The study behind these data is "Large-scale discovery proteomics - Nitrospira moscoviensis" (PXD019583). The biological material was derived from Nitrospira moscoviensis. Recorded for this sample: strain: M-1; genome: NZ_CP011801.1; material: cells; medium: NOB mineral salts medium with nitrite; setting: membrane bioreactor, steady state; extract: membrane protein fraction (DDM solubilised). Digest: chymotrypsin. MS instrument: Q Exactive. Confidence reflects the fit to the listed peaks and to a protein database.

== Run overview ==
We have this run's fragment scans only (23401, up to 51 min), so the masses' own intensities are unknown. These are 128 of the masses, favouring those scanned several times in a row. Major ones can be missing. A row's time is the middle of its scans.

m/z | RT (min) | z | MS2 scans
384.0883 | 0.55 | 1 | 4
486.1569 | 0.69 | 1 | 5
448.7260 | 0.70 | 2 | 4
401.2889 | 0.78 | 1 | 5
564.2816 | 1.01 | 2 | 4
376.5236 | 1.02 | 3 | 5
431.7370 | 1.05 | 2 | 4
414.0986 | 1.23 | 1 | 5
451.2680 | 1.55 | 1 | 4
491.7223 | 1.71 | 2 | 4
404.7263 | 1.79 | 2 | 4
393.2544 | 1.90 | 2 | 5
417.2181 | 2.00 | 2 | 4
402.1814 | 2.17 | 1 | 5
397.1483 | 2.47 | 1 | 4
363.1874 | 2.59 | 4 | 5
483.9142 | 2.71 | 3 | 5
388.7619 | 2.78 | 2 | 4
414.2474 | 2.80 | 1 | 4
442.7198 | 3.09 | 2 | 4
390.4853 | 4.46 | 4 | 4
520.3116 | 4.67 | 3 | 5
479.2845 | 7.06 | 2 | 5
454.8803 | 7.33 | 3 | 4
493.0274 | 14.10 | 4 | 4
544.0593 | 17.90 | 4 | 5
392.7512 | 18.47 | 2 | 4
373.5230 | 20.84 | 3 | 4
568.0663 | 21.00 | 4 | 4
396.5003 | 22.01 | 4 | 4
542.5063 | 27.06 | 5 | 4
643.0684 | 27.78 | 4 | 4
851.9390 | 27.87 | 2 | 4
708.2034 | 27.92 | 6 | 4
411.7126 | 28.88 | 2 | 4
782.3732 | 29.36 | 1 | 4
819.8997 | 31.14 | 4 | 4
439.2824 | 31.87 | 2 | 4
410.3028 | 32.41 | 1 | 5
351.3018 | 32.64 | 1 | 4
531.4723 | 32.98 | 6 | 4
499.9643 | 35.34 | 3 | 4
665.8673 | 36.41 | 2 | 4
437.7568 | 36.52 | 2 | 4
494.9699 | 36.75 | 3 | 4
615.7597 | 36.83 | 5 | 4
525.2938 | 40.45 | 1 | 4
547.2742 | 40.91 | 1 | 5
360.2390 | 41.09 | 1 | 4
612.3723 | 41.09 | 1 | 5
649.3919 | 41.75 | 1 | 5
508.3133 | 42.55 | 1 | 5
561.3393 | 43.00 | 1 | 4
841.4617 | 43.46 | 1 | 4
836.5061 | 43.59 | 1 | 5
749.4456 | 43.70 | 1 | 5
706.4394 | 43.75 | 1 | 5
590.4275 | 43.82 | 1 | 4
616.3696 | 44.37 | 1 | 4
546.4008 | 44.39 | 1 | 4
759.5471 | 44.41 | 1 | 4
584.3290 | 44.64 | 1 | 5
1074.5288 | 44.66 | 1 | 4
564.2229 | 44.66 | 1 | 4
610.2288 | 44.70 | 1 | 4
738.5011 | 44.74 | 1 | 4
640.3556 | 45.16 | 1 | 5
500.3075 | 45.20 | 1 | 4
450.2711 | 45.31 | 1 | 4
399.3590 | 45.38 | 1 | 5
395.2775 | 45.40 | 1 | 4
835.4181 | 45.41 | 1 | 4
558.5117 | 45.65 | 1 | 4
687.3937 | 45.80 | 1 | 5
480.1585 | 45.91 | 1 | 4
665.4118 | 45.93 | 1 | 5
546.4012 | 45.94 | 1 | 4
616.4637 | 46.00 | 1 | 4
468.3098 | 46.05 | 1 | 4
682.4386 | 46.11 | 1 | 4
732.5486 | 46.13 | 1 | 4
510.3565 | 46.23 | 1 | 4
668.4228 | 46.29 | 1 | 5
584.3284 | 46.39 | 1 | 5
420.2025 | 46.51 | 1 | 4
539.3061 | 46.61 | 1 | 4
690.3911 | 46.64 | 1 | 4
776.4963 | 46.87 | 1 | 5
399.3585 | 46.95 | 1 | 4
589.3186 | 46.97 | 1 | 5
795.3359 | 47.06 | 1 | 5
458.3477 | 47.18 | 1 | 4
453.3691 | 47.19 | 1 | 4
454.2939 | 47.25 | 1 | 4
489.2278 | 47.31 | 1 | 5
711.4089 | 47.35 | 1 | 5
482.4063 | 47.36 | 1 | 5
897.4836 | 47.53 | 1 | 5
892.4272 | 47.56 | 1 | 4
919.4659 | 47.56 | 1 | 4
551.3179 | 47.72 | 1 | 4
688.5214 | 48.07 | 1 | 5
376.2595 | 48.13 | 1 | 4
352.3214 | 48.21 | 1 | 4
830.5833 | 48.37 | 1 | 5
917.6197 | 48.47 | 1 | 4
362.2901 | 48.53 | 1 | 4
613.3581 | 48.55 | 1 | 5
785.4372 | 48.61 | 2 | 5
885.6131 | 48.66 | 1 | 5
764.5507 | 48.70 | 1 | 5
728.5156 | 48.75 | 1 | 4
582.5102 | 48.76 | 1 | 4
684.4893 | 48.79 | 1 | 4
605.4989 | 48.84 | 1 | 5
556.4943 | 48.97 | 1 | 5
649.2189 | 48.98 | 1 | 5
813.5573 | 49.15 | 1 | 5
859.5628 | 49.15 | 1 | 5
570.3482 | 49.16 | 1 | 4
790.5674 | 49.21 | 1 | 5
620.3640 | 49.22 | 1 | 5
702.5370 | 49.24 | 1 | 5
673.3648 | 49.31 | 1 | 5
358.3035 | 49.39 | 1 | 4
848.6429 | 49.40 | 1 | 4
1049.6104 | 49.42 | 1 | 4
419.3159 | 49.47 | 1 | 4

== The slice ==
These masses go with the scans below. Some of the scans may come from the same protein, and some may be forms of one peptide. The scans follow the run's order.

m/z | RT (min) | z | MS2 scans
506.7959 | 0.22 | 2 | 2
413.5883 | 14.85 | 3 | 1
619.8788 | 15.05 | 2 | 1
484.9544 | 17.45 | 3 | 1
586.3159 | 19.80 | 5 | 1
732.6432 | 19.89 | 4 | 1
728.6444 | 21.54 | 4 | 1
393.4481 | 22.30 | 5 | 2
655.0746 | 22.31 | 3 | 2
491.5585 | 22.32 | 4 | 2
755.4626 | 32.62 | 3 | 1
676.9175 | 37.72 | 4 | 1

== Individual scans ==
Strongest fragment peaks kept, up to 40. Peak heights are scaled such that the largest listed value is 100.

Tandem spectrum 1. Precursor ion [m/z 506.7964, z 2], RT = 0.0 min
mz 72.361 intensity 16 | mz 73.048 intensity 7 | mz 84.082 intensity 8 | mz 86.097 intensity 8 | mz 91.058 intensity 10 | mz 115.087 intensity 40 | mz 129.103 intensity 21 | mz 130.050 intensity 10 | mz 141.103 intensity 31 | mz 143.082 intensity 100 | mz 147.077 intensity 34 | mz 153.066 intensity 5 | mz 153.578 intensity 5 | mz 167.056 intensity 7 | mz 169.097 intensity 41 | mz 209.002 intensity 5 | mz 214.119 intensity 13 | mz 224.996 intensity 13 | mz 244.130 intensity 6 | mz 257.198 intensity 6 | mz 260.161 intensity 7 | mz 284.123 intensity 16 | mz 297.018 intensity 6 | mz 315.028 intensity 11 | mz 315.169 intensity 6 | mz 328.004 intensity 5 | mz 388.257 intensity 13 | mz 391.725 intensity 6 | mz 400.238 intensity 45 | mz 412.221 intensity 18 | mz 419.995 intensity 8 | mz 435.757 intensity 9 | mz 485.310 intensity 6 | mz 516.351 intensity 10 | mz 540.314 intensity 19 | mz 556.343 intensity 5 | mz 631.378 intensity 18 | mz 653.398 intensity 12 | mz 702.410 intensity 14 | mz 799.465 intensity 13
Peak annotations: 147.08 y_1+ +Q | 260.16 y_2+ +I | 388.26 y_3+ +K | 516.35 y_4+ +K | 631.38 y_5+ +D | 702.41 y_6+ +A | 799.47 y_7+ +P | 400.24 y_7++ | 435.76 y_8++ +A | 143.08 b_2+ +AA | 214.12 b_3+ +A | 130.05 y_1-NH3+ | 391.73 y_7-NH3++ | 115.09 a_2+ | 141.10 AP-CO internal | 169.10 AP internal | 244.13 DK internal | 257.20 KK internal | 284.12 PAD internal | 315.17 ADK internal | 412.22 PADK internal | 485.31 DKKI internal | 540.31 PADKK internal | 653.40 PADKKI internal | 84.08 immonium K-NH3 | 86.10 immonium L/I
Assignment: AAAPADKKIQ
Probability correct: 99%
Source protein: Multifunctional fusion protein (rplJL, A0A0K2G9H7)

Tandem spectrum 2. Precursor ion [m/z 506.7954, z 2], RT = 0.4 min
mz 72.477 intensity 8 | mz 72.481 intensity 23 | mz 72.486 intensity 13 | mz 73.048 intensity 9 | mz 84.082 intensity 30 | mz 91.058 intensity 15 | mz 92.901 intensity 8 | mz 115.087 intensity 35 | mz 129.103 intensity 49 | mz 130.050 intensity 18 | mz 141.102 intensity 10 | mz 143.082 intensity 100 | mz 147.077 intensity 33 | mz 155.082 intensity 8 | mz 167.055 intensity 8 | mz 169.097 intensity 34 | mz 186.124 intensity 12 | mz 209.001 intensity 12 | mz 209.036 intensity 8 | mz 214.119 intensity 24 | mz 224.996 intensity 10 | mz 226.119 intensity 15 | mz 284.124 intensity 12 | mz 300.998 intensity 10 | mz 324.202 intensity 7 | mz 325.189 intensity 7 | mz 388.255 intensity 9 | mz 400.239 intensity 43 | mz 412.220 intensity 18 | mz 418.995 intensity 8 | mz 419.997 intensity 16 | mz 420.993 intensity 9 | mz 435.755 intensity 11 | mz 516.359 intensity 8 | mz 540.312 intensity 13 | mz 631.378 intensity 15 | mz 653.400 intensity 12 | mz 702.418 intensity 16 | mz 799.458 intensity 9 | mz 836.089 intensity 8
Same precursor as scan 1 and at about the same time. The peaks in common include scan 1's y_1+, y_3+, y_4+, y_5+, y_6+, y_7+, y_7++ and y_8++.
Peak annotations: 147.08 y_1+ +Q | 388.26 y_3+ +KI | 516.36 y_4+ +K | 631.38 y_5+ +D | 702.42 y_6+ +A | 799.46 y_7+ +P | 400.24 y_7++ | 435.76 y_8++ +A | 143.08 b_2+ +AA | 214.12 b_3+ +A | 130.05 y_1-NH3+ | 115.09 a_2+ | 186.12 a_3+ | 141.10 AP-CO internal | 169.10 AP internal | 284.12 PAD internal | 412.22 PADK internal | 540.31 PADKK internal | 653.40 PADKKI internal | 84.08 immonium K-NH3
Assignment: AAAPADKKIQ
Probability correct: 99%
Source protein: Multifunctional fusion protein (rplJL, A0A0K2G9H7)

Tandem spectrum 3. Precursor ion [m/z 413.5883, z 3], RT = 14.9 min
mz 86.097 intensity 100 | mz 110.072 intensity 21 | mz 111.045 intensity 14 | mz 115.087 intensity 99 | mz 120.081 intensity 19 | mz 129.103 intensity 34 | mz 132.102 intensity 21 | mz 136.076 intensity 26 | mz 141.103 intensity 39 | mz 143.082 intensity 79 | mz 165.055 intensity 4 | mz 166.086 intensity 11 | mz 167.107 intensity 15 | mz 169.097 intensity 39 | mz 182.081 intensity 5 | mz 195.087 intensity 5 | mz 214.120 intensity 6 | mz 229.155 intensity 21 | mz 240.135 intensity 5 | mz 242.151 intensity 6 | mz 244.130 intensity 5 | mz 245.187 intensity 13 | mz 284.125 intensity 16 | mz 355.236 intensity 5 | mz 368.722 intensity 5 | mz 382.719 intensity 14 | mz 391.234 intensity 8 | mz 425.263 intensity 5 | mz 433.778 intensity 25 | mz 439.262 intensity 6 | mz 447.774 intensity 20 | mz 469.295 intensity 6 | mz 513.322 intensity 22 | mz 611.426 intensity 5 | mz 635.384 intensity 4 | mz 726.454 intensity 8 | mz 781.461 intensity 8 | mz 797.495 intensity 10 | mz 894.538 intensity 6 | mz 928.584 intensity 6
Compared with scan 1, this peptide measures about 226.16 Da heavier. The peaks in common include that scan's b_2+ and b_3+. Shifted by that mass, divided by the ion's charge: scan 1's y_6+ to 928.58 (y_8+ here), y_7++ to 513.32 (y_9++ here).
Peak annotations: 132.10 y_1+ +I | 245.19 y_2+ +I | 928.58 y_8+ | 513.32 y_9++ +P | 143.08 b_2+ +AA | 214.12 b_3+ +A | 355.24 y_3-H2O+ | 115.09 a_2+ | 141.10 AP-CO internal | 169.10 AP internal | 240.14 AAP internal | 242.15 IQ internal | 244.13 DK internal | 284.13 PAD internal | 86.10 immonium L/I
Assignment: AAAPADKKIQII
Probability correct: 90%
Source protein: Multifunctional fusion protein (rplJL, A0A0K2G9H7)

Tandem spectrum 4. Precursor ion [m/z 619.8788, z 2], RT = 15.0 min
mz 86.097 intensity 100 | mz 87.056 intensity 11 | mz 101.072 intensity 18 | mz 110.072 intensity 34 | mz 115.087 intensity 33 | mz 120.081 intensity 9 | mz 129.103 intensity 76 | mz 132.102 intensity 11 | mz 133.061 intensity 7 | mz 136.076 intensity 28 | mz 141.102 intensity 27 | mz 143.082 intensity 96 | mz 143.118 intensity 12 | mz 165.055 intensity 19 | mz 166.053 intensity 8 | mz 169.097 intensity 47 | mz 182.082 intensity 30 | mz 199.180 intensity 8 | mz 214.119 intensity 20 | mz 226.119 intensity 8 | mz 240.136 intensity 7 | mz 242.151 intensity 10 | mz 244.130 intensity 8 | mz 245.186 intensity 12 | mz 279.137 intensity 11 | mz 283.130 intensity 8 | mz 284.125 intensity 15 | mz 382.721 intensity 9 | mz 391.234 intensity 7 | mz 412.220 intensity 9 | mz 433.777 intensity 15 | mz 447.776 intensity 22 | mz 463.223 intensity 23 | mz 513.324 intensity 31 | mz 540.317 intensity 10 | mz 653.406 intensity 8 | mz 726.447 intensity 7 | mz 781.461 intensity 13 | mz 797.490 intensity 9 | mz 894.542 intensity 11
Peak annotations: 132.10 y_1+ +I | 245.19 y_2+ +I | 513.32 y_9++ | 143.08 b_2+ +AA | 214.12 b_3+ +A | 115.09 a_2+ | 240.14 AAP internal | 284.13 PAD internal | 412.22 PADK internal | 540.32 PADKK internal | 86.10 immonium L/I | 101.07 immonium Q
Assignment: AAAPADKKIQII
Probability correct: 35%
Source protein: Multifunctional fusion protein (rplJL, A0A0K2G9H7), if the peptide is right

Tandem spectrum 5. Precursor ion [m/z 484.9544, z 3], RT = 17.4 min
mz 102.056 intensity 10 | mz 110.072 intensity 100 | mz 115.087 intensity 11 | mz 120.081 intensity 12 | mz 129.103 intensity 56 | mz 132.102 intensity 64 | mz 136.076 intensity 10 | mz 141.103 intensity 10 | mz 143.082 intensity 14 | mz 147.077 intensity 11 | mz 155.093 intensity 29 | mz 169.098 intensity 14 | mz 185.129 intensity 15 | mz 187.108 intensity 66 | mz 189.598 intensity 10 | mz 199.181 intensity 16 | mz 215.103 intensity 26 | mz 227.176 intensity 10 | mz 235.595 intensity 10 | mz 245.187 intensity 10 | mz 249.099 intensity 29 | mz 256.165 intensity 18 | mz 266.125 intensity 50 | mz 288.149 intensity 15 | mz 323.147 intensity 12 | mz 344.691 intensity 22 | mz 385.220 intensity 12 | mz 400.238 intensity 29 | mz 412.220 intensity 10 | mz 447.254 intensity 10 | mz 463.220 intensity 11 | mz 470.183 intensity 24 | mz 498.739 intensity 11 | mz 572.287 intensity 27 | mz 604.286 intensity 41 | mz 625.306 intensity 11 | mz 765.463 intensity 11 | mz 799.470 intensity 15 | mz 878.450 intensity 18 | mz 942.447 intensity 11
Peak annotations: 147.08 y_1+ +Q | 799.47 y_7+ | 400.24 y_7++ | 215.10 b_2+ +DV | 187.11 a_2+
Assignment: DVILAAAPADKKIQ
Probability correct: 50%
Source protein: Multifunctional fusion protein (rplJL, A0A0K2G9H7), if the peptide is right

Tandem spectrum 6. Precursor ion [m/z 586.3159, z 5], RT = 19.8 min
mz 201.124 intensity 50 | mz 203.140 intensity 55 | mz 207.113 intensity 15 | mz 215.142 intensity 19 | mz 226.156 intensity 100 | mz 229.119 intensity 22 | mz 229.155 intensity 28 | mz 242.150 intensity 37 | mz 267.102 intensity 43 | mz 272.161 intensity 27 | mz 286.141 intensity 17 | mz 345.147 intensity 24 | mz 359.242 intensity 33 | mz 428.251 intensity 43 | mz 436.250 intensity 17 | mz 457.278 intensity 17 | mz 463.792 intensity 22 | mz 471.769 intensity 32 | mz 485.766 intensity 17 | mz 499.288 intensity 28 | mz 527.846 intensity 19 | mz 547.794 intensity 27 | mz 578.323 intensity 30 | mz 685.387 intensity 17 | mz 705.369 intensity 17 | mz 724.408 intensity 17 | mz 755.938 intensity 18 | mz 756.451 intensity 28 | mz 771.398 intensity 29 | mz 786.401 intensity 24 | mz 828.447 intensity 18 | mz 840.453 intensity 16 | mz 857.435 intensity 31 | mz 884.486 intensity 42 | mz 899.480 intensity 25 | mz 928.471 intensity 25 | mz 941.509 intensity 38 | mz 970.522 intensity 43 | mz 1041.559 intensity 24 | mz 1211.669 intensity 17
Peak annotations: 267.10 y_2+ +TM[+15.9949] | 428.25 b_4+ | 499.29 b_5+ +A | 1211.67 b_12+ | 724.41 b_7-H2O+
Assignment: GLKEAKDLVEGAPKPVKTGVAKEEADTM[+15.9949]
Probability correct: 60%
Source protein: Multifunctional fusion protein (rplJL, A0A0K2G9H7), if the peptide is right

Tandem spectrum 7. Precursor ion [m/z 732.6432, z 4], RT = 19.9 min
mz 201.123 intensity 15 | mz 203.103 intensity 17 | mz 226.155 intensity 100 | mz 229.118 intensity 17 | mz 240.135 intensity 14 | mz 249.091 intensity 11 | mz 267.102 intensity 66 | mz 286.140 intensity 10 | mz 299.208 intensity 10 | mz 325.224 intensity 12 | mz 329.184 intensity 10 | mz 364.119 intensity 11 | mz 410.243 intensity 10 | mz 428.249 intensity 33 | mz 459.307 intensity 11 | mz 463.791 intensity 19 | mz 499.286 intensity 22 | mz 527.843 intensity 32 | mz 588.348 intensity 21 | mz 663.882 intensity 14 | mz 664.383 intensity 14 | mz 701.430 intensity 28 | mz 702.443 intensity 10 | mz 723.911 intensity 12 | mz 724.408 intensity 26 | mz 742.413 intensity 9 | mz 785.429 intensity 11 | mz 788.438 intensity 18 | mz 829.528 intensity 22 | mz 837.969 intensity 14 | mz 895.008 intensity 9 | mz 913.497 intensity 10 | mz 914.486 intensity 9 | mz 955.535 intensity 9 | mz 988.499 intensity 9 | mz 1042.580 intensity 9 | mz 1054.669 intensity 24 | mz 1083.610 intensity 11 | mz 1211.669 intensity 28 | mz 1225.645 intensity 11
Peak annotations: 267.10 y_2+ +TM[+15.9949] | 299.21 b_3+ +GLK | 428.25 b_4+ +E | 499.29 b_5+ +A | 742.41 b_7+ +KD | 1083.61 b_10+ +LVE | 1211.67 b_12+ +GA | 203.10 y_2-CH4SO+ | 249.09 y_2-H2O+ | 364.12 y_3-H2O+ | 410.24 b_4-H2O+ | 724.41 b_7-H2O+ | 286.14 VEG internal | 325.22 KPV internal | 329.18 KEA internal
Assignment: GLKEAKDLVEGAPKPVKTGVAKEEADTM[+15.9949]
Probability correct: 90%
Source protein: Multifunctional fusion protein (rplJL, A0A0K2G9H7)

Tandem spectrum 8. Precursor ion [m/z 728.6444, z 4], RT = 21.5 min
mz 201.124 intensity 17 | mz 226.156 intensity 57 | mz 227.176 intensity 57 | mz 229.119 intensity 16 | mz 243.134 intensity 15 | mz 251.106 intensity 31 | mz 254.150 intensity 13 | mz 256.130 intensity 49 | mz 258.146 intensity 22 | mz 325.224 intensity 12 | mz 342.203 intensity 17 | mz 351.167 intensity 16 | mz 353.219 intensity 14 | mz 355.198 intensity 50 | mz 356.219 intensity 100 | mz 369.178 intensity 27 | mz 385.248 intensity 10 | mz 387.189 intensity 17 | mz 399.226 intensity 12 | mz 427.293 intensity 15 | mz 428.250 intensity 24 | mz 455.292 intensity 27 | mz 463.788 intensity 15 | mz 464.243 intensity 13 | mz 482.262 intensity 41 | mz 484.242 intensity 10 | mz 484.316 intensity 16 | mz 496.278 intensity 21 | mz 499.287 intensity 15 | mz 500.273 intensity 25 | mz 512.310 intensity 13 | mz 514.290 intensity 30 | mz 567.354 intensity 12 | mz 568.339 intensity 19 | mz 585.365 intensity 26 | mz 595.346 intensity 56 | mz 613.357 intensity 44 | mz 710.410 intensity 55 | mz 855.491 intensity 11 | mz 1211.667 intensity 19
Against scan 7, this peptide measures about 16.00 Da lighter. The peaks in common include that scan's b_4+, b_5+ and b_12+. Shifted by that mass: that scan's y_2+ to 251.11.
Peak annotations: 251.11 y_2+ +TM | 428.25 b_4+ | 499.29 b_5+ +A | 855.49 b_8+ +KDL | 1211.67 b_12+ | 482.26 b_5-NH3+
Assignment: GLKEAKDLVEGAPKPVKTGVAKEEADTM
Probability correct: 60%
Source protein: Multifunctional fusion protein (rplJL, A0A0K2G9H7), if the peptide is right

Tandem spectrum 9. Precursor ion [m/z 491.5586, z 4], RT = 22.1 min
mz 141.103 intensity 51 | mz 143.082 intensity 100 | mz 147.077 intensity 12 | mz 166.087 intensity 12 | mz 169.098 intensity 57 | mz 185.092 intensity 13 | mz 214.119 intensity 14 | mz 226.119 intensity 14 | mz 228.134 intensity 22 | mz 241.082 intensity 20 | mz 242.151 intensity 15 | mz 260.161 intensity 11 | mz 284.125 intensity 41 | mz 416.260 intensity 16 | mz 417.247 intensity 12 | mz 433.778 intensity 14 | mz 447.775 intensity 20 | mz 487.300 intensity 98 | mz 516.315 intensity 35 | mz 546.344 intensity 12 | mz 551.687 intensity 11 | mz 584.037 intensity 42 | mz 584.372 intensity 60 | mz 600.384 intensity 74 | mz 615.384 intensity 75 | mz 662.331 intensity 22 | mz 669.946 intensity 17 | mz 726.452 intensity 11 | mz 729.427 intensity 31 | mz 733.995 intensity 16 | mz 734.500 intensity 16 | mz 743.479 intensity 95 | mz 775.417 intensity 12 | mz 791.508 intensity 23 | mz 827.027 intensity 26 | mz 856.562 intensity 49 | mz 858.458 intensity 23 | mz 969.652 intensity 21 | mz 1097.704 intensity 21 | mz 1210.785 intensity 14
Against scan 3, the neutral mass is about 724.46 Da heavier. Shared peaks include scan 3's b_2+ and b_3+. Moved by the same mass: that scan's y_1+ to 856.56 (y_7+ here), y_2+ to 969.65 (y_8+ here).
Peak annotations: 417.25 y_3+ +REL | 516.32 y_4+ +V | 615.38 y_5+ +V | 743.48 y_6+ +K | 856.56 y_7+ +I | 969.65 y_8+ +I | 1097.70 y_9+ +Q | 1210.79 y_10+ +I | 669.95 y_11++ +K | 734.00 y_12++ +K | 791.51 y_13++ +D | 827.03 y_14++ +A | 551.69 y_14+++ | 584.04 y_15+++ +P | 143.08 b_2+ +AA | 214.12 b_3+ +A | 726.45 y_6-NH3+ | 487.30 p-NH3++++ | 141.10 AP-CO internal | 169.10 AP internal | 242.15 IQ internal | 284.13 PAD internal | 584.37 y_15+++ 13C | 734.50 y_12++ 13C
Assignment: AAAPADKKIQIIKVVREL
Probability correct: 99%
Source protein: Multifunctional fusion protein (rplJL, A0A0K2G9H7)

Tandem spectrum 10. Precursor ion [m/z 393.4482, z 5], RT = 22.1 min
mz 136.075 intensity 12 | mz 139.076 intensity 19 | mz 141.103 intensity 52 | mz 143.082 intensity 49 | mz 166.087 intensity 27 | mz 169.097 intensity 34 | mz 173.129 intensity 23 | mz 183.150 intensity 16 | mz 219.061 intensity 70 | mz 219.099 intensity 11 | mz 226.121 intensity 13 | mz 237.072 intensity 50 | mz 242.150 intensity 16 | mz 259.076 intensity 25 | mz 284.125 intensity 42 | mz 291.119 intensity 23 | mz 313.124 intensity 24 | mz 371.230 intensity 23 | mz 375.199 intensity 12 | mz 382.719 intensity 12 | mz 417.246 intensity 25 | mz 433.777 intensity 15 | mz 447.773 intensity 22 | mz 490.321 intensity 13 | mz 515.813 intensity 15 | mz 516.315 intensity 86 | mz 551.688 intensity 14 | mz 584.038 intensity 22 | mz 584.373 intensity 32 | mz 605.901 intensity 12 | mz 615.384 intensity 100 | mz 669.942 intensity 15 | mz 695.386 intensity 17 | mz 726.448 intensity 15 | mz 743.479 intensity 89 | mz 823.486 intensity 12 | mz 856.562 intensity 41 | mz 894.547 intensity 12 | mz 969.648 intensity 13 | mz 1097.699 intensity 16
Same neutral mass as scan 9, in a different charge state and at about the same time. The peaks in common include scan 9's y_5+, y_6+, y_7+, y_8+, y_9+, y_11++, y_14+++ and y_15+++.
Peak annotations: 417.25 y_3+ +REL | 516.32 y_4+ +V | 615.38 y_5+ +V | 743.48 y_6+ +K | 856.56 y_7+ +I | 969.65 y_8+ +I | 1097.70 y_9+ +Q | 605.90 y_10++ +I | 669.94 y_11++ +K | 551.69 y_14+++ +ADK | 584.04 y_15+++ +P | 143.08 b_2+ +AA | 726.45 y_6-NH3+ | 141.10 AP-CO internal | 169.10 AP internal | 242.15 IQ internal | 284.13 PAD internal | 584.37 y_15+++ 13C
Assignment: AAAPADKKIQIIKVVREL
Probability correct: 99%
Source protein: Multifunctional fusion protein (rplJL, A0A0K2G9H7)

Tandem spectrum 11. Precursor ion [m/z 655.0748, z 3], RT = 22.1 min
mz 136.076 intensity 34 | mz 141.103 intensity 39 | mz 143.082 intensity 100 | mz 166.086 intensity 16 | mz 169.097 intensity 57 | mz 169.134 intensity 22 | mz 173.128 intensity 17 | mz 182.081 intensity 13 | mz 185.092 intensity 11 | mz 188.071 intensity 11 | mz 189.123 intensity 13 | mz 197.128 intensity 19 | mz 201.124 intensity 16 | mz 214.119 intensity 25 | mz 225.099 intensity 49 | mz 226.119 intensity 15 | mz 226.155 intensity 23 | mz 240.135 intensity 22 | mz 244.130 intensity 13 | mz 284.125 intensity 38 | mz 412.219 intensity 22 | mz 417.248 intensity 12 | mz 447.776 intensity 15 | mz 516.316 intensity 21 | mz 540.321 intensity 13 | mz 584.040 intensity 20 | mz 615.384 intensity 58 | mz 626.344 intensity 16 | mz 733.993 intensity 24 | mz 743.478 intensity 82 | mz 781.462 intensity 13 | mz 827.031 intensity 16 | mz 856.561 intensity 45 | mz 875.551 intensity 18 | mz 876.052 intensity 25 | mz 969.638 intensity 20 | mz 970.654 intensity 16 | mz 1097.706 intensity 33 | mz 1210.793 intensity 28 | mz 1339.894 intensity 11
Same neutral mass as scan 10, in a different charge state and at about the same time. Recurring here: scan 10's y_3+, y_4+, y_5+, y_6+, y_7+, y_8+, y_9+ and y_15+++.
Peak annotations: 417.25 y_3+ +REL | 516.32 y_4+ +V | 615.38 y_5+ +V | 743.48 y_6+ +K | 856.56 y_7+ +I | 969.64 y_8+ +I | 1097.71 y_9+ +Q | 1210.79 y_10+ +I | 733.99 y_12++ +KK | 827.03 y_14++ +AD | 875.55 y_15++ +P | 584.04 y_15+++ | 143.08 b_2+ +AA | 214.12 b_3+ +A | 141.10 AP-CO internal | 169.10 AP internal | 240.14 AAP internal | 244.13 DK internal | 284.13 PAD internal | 412.22 PADK internal | 876.05 y_15++ 13C
Assignment: AAAPADKKIQIIKVVREL
Probability correct: 99%
Source protein: Multifunctional fusion protein (rplJL, A0A0K2G9H7)

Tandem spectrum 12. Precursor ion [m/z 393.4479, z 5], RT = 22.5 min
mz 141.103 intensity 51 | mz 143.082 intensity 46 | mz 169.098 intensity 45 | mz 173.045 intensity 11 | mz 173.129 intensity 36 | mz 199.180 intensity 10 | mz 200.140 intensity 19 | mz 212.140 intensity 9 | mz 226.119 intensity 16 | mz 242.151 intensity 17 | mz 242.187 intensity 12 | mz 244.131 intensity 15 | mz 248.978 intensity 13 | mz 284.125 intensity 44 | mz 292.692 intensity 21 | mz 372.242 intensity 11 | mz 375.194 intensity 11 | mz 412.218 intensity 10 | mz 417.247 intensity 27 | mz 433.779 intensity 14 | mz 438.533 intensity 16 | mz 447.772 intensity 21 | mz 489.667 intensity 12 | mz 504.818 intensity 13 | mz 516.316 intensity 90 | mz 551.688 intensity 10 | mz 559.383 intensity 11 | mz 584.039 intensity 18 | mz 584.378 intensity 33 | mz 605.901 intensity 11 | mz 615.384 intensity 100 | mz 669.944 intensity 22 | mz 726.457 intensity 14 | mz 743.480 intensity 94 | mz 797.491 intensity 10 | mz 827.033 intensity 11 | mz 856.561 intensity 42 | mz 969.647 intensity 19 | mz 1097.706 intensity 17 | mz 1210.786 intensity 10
The same neutral mass as scan 11, at another charge and at about the same time. Recurring here: that scan's y_5+, y_6+, y_7+, y_8+, y_9+, y_10+, y_14++ and y_15+++.
Peak annotations: 417.25 y_3+ +REL | 516.32 y_4+ +V | 615.38 y_5+ +V | 743.48 y_6+ +K | 372.24 y_6++ | 856.56 y_7+ +I | 969.65 y_8+ +I | 1097.71 y_9+ +Q | 1210.79 y_10+ +I | 605.90 y_10++ | 669.94 y_11++ +K | 489.67 y_12+++ +K | 827.03 y_14++ +AD | 551.69 y_14+++ | 584.04 y_15+++ +P | 143.08 b_2+ +AA | 726.46 y_6-NH3+ | 141.10 AP-CO internal | 169.10 AP internal | 242.15 IQ internal | 242.19 KI internal | 244.13 DK internal | 284.13 PAD internal | 412.22 PADK internal | 584.38 y_15+++ 13C
Assignment: AAAPADKKIQIIKVVREL
Probability correct: 99%
Source protein: Multifunctional fusion protein (rplJL, A0A0K2G9H7)

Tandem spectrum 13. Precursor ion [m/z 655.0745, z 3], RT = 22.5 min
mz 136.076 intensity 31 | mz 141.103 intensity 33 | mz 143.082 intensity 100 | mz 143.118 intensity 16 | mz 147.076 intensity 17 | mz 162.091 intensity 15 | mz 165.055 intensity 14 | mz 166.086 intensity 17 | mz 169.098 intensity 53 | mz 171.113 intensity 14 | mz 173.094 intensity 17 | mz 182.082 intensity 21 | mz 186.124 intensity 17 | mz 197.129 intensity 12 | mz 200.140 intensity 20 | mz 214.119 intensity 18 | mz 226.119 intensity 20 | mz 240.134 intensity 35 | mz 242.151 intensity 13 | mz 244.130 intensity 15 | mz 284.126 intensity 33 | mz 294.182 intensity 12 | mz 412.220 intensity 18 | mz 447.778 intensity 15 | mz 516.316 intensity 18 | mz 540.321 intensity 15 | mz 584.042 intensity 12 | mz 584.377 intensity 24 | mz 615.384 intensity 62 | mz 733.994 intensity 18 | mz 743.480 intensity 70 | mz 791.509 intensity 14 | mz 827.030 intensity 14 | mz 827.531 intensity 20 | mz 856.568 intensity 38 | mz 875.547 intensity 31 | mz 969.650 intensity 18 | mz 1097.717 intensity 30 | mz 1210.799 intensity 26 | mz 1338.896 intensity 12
Same precursor as scan 11 and at about the same time. Recurring here: that scan's y_7+, y_8+, y_9+, y_10+, y_12++, y_14++, y_15++ and y_15+++.
Peak annotations: 516.32 y_4+ | 615.38 y_5+ +V | 743.48 y_6+ +K | 856.57 y_7+ +I | 969.65 y_8+ +I | 1097.72 y_9+ +Q | 1210.80 y_10+ +I | 1338.90 y_11+ +K | 733.99 y_12++ +K | 791.51 y_13++ +D | 827.03 y_14++ +A | 875.55 y_15++ +P | 584.04 y_15+++ | 143.08 b_2+ +AA | 214.12 b_3+ +A | 186.12 a_3+ | 141.10 AP-CO internal | 169.10 AP internal | 240.13 AAP internal | 242.15 IQ internal | 244.13 DK internal | 284.13 PAD internal | 412.22 PADK internal | 584.38 y_15+++ 13C | 827.53 y_14++ 13C
Assignment: AAAPADKKIQIIKVVREL
Probability correct: 99%
Source protein: Multifunctional fusion protein (rplJL, A0A0K2G9H7)

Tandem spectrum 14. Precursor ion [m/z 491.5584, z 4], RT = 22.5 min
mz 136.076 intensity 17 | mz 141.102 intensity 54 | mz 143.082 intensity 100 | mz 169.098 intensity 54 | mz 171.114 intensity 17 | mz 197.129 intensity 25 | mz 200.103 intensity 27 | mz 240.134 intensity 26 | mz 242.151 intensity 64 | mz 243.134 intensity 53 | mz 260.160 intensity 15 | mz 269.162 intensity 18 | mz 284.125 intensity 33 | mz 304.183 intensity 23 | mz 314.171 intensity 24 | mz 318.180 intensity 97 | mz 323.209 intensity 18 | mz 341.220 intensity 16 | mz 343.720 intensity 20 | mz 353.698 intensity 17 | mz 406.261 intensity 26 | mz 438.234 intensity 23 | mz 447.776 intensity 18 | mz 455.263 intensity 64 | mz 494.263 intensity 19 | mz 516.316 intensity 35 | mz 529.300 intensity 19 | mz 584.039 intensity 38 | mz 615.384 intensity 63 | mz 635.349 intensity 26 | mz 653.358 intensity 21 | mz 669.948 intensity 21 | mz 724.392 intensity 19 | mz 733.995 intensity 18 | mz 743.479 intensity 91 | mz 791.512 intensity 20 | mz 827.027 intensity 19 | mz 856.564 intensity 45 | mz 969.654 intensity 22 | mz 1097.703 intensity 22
The same neutral mass as scan 10, at another charge and at about the same time. The peaks in common include scan 10's y_4+, y_5+, y_6+, y_7+, y_8+, y_9+, y_11++ and y_15+++.
Peak annotations: 516.32 y_4+ | 615.38 y_5+ +V | 743.48 y_6+ +K | 856.56 y_7+ +I | 969.65 y_8+ +I | 1097.70 y_9+ +Q | 669.95 y_11++ +KI | 734.00 y_12++ +K | 791.51 y_13++ +D | 827.03 y_14++ +A | 584.04 y_15+++ +P | 143.08 b_2+ +AA | 243.13 y_2-H2O+ | 141.10 AP-CO internal | 169.10 AP internal | 240.13 AAP internal | 242.15 IQ internal | 284.13 PAD internal
Assignment: AAAPADKKIQIIKVVREL
Probability correct: 99%
Source protein: Multifunctional fusion protein (rplJL, A0A0K2G9H7)

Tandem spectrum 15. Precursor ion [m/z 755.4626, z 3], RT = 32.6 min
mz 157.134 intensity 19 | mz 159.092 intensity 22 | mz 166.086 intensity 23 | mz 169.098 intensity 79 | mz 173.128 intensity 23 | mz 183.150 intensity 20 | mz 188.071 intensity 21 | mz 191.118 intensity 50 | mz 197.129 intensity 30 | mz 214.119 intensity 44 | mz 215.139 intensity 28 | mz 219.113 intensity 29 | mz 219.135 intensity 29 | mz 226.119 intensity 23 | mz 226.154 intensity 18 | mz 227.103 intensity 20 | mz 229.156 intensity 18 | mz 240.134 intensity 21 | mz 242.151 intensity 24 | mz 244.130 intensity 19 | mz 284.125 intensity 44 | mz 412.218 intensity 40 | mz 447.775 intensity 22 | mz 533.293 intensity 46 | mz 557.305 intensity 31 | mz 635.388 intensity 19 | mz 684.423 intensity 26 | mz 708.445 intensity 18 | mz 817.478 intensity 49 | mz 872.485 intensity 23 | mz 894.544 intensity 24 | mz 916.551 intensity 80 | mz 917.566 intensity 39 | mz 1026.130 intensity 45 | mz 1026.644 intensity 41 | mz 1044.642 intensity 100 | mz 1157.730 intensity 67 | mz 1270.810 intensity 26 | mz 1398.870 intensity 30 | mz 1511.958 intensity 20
Compared with scan 9, this peptide measures about 301.16 Da heavier. Shared peaks include that scan's b_3+. Moved by the same mass: scan 9's y_4+ to 817.48 (y_7+ here), y_5+ to 916.55 (y_8+ here), y_6+ to 1044.64 (y_9+ here), y_7+ to 1157.73 (y_10+ here), y_8+ to 1270.81 (y_11+ here).
Peak annotations: 219.14 y_2+ +SL | 817.48 y_7+ | 916.55 y_8+ +V | 1044.64 y_9+ +K | 1157.73 y_10+ +I | 1270.81 y_11+ +I | 1398.87 y_12+ +Q | 1511.96 y_13+ +I | 1026.13 y_18++ | 684.42 y_18+++ | 214.12 b_3+ +AAA | 240.13 AAP internal | 284.13 PAD internal | 412.22 PADK internal
Assignment: AAAPADKKIQIIKVVRELTSL
Probability correct: 90%
Source protein: Multifunctional fusion protein (rplJL, A0A0K2G9H7)

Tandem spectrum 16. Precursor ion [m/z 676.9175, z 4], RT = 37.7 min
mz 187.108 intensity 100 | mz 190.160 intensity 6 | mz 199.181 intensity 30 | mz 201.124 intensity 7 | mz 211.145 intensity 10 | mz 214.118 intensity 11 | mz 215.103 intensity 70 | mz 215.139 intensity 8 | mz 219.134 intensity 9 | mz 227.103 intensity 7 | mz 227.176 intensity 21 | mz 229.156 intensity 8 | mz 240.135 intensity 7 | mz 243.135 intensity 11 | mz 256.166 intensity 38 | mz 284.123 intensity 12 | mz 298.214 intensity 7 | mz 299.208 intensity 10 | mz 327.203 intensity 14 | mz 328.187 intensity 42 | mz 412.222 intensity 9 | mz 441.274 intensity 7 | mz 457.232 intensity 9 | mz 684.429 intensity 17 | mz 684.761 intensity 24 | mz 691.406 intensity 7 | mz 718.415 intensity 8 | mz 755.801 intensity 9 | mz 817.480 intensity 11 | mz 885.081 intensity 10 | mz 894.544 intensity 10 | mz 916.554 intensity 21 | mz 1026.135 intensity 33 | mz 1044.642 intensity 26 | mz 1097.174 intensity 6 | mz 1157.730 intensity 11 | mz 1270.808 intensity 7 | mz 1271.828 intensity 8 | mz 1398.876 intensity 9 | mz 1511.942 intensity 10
Compared with scan 15, this peptide measures about 440.27 Da heavier. Recurring here: that scan's y_8+, y_9+, y_10+, y_11+, y_12+, y_13+, y_18++ and y_18+++.
Peak annotations: 219.13 y_2+ +SL | 718.42 y_6+ | 817.48 y_7+ +V | 916.55 y_8+ +V | 1044.64 y_9+ +K | 1157.73 y_10+ +I | 1270.81 y_11+ +I | 1398.88 y_12+ +Q | 1511.94 y_13+ +I | 1026.14 y_18++ | 684.43 y_18+++ | 1097.17 y_20++ +AA | 215.10 b_2+ +DV | 328.19 b_3+ +I | 441.27 b_4+ +L | 201.12 y_2-H2O+ | 187.11 a_2+ | 199.18 IL-CO internal | 214.12 AAA internal | 215.14 LT internal | 227.18 IL internal | 240.14 AAP internal | 243.14 EL internal | 256.17 LAA internal | 284.12 PAD internal | 298.21 ILA internal | 327.20 LAAA internal | 412.22 PADK internal | 684.76 y_18+++ 13C
Assignment: DVILAAAPADKKIQIIKVVRELTSL
Probability correct: 99%
Source protein: Multifunctional fusion protein (rplJL, A0A0K2G9H7)

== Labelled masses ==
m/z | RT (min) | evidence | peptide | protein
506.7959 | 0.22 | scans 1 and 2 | AAAPADKKIQ | rplJL
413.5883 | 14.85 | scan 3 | AAAPADKKIQII | rplJL
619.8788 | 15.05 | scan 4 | AAAPADKKIQII (only a guess) | rplJL, if the peptide is right
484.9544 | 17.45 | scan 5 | DVILAAAPADKKIQ (only a guess) | rplJL, if the peptide is right
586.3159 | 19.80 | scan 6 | GLKEAKDLVEGAPKPVKTGVAKEEADTM[+15.9949] (uncertain) | rplJL, if the peptide is right
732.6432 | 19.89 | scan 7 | GLKEAKDLVEGAPKPVKTGVAKEEADTM[+15.9949] | rplJL
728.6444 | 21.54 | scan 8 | GLKEAKDLVEGAPKPVKTGVAKEEADTM (uncertain) | rplJL, if the peptide is right
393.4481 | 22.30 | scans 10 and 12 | AAAPADKKIQIIKVVREL | rplJL
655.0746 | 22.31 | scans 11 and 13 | AAAPADKKIQIIKVVREL | rplJL
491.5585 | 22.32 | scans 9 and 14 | AAAPADKKIQIIKVVREL | rplJL
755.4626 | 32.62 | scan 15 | AAAPADKKIQIIKVVRELTSL | rplJL
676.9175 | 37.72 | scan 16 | DVILAAAPADKKIQIIKVVRELTSL | rplJL

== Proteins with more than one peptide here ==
- Scans 1, 2, 3, 7, 9, 10, 11, 12, 13, 14, 15 and 16: 6 peptides of Multifunctional fusion protein (rplJL, A0A0K2G9H7). These scans cover residues 246-298 of its 312 residues. Scans 4, 5, 6 and 8 may belong here too.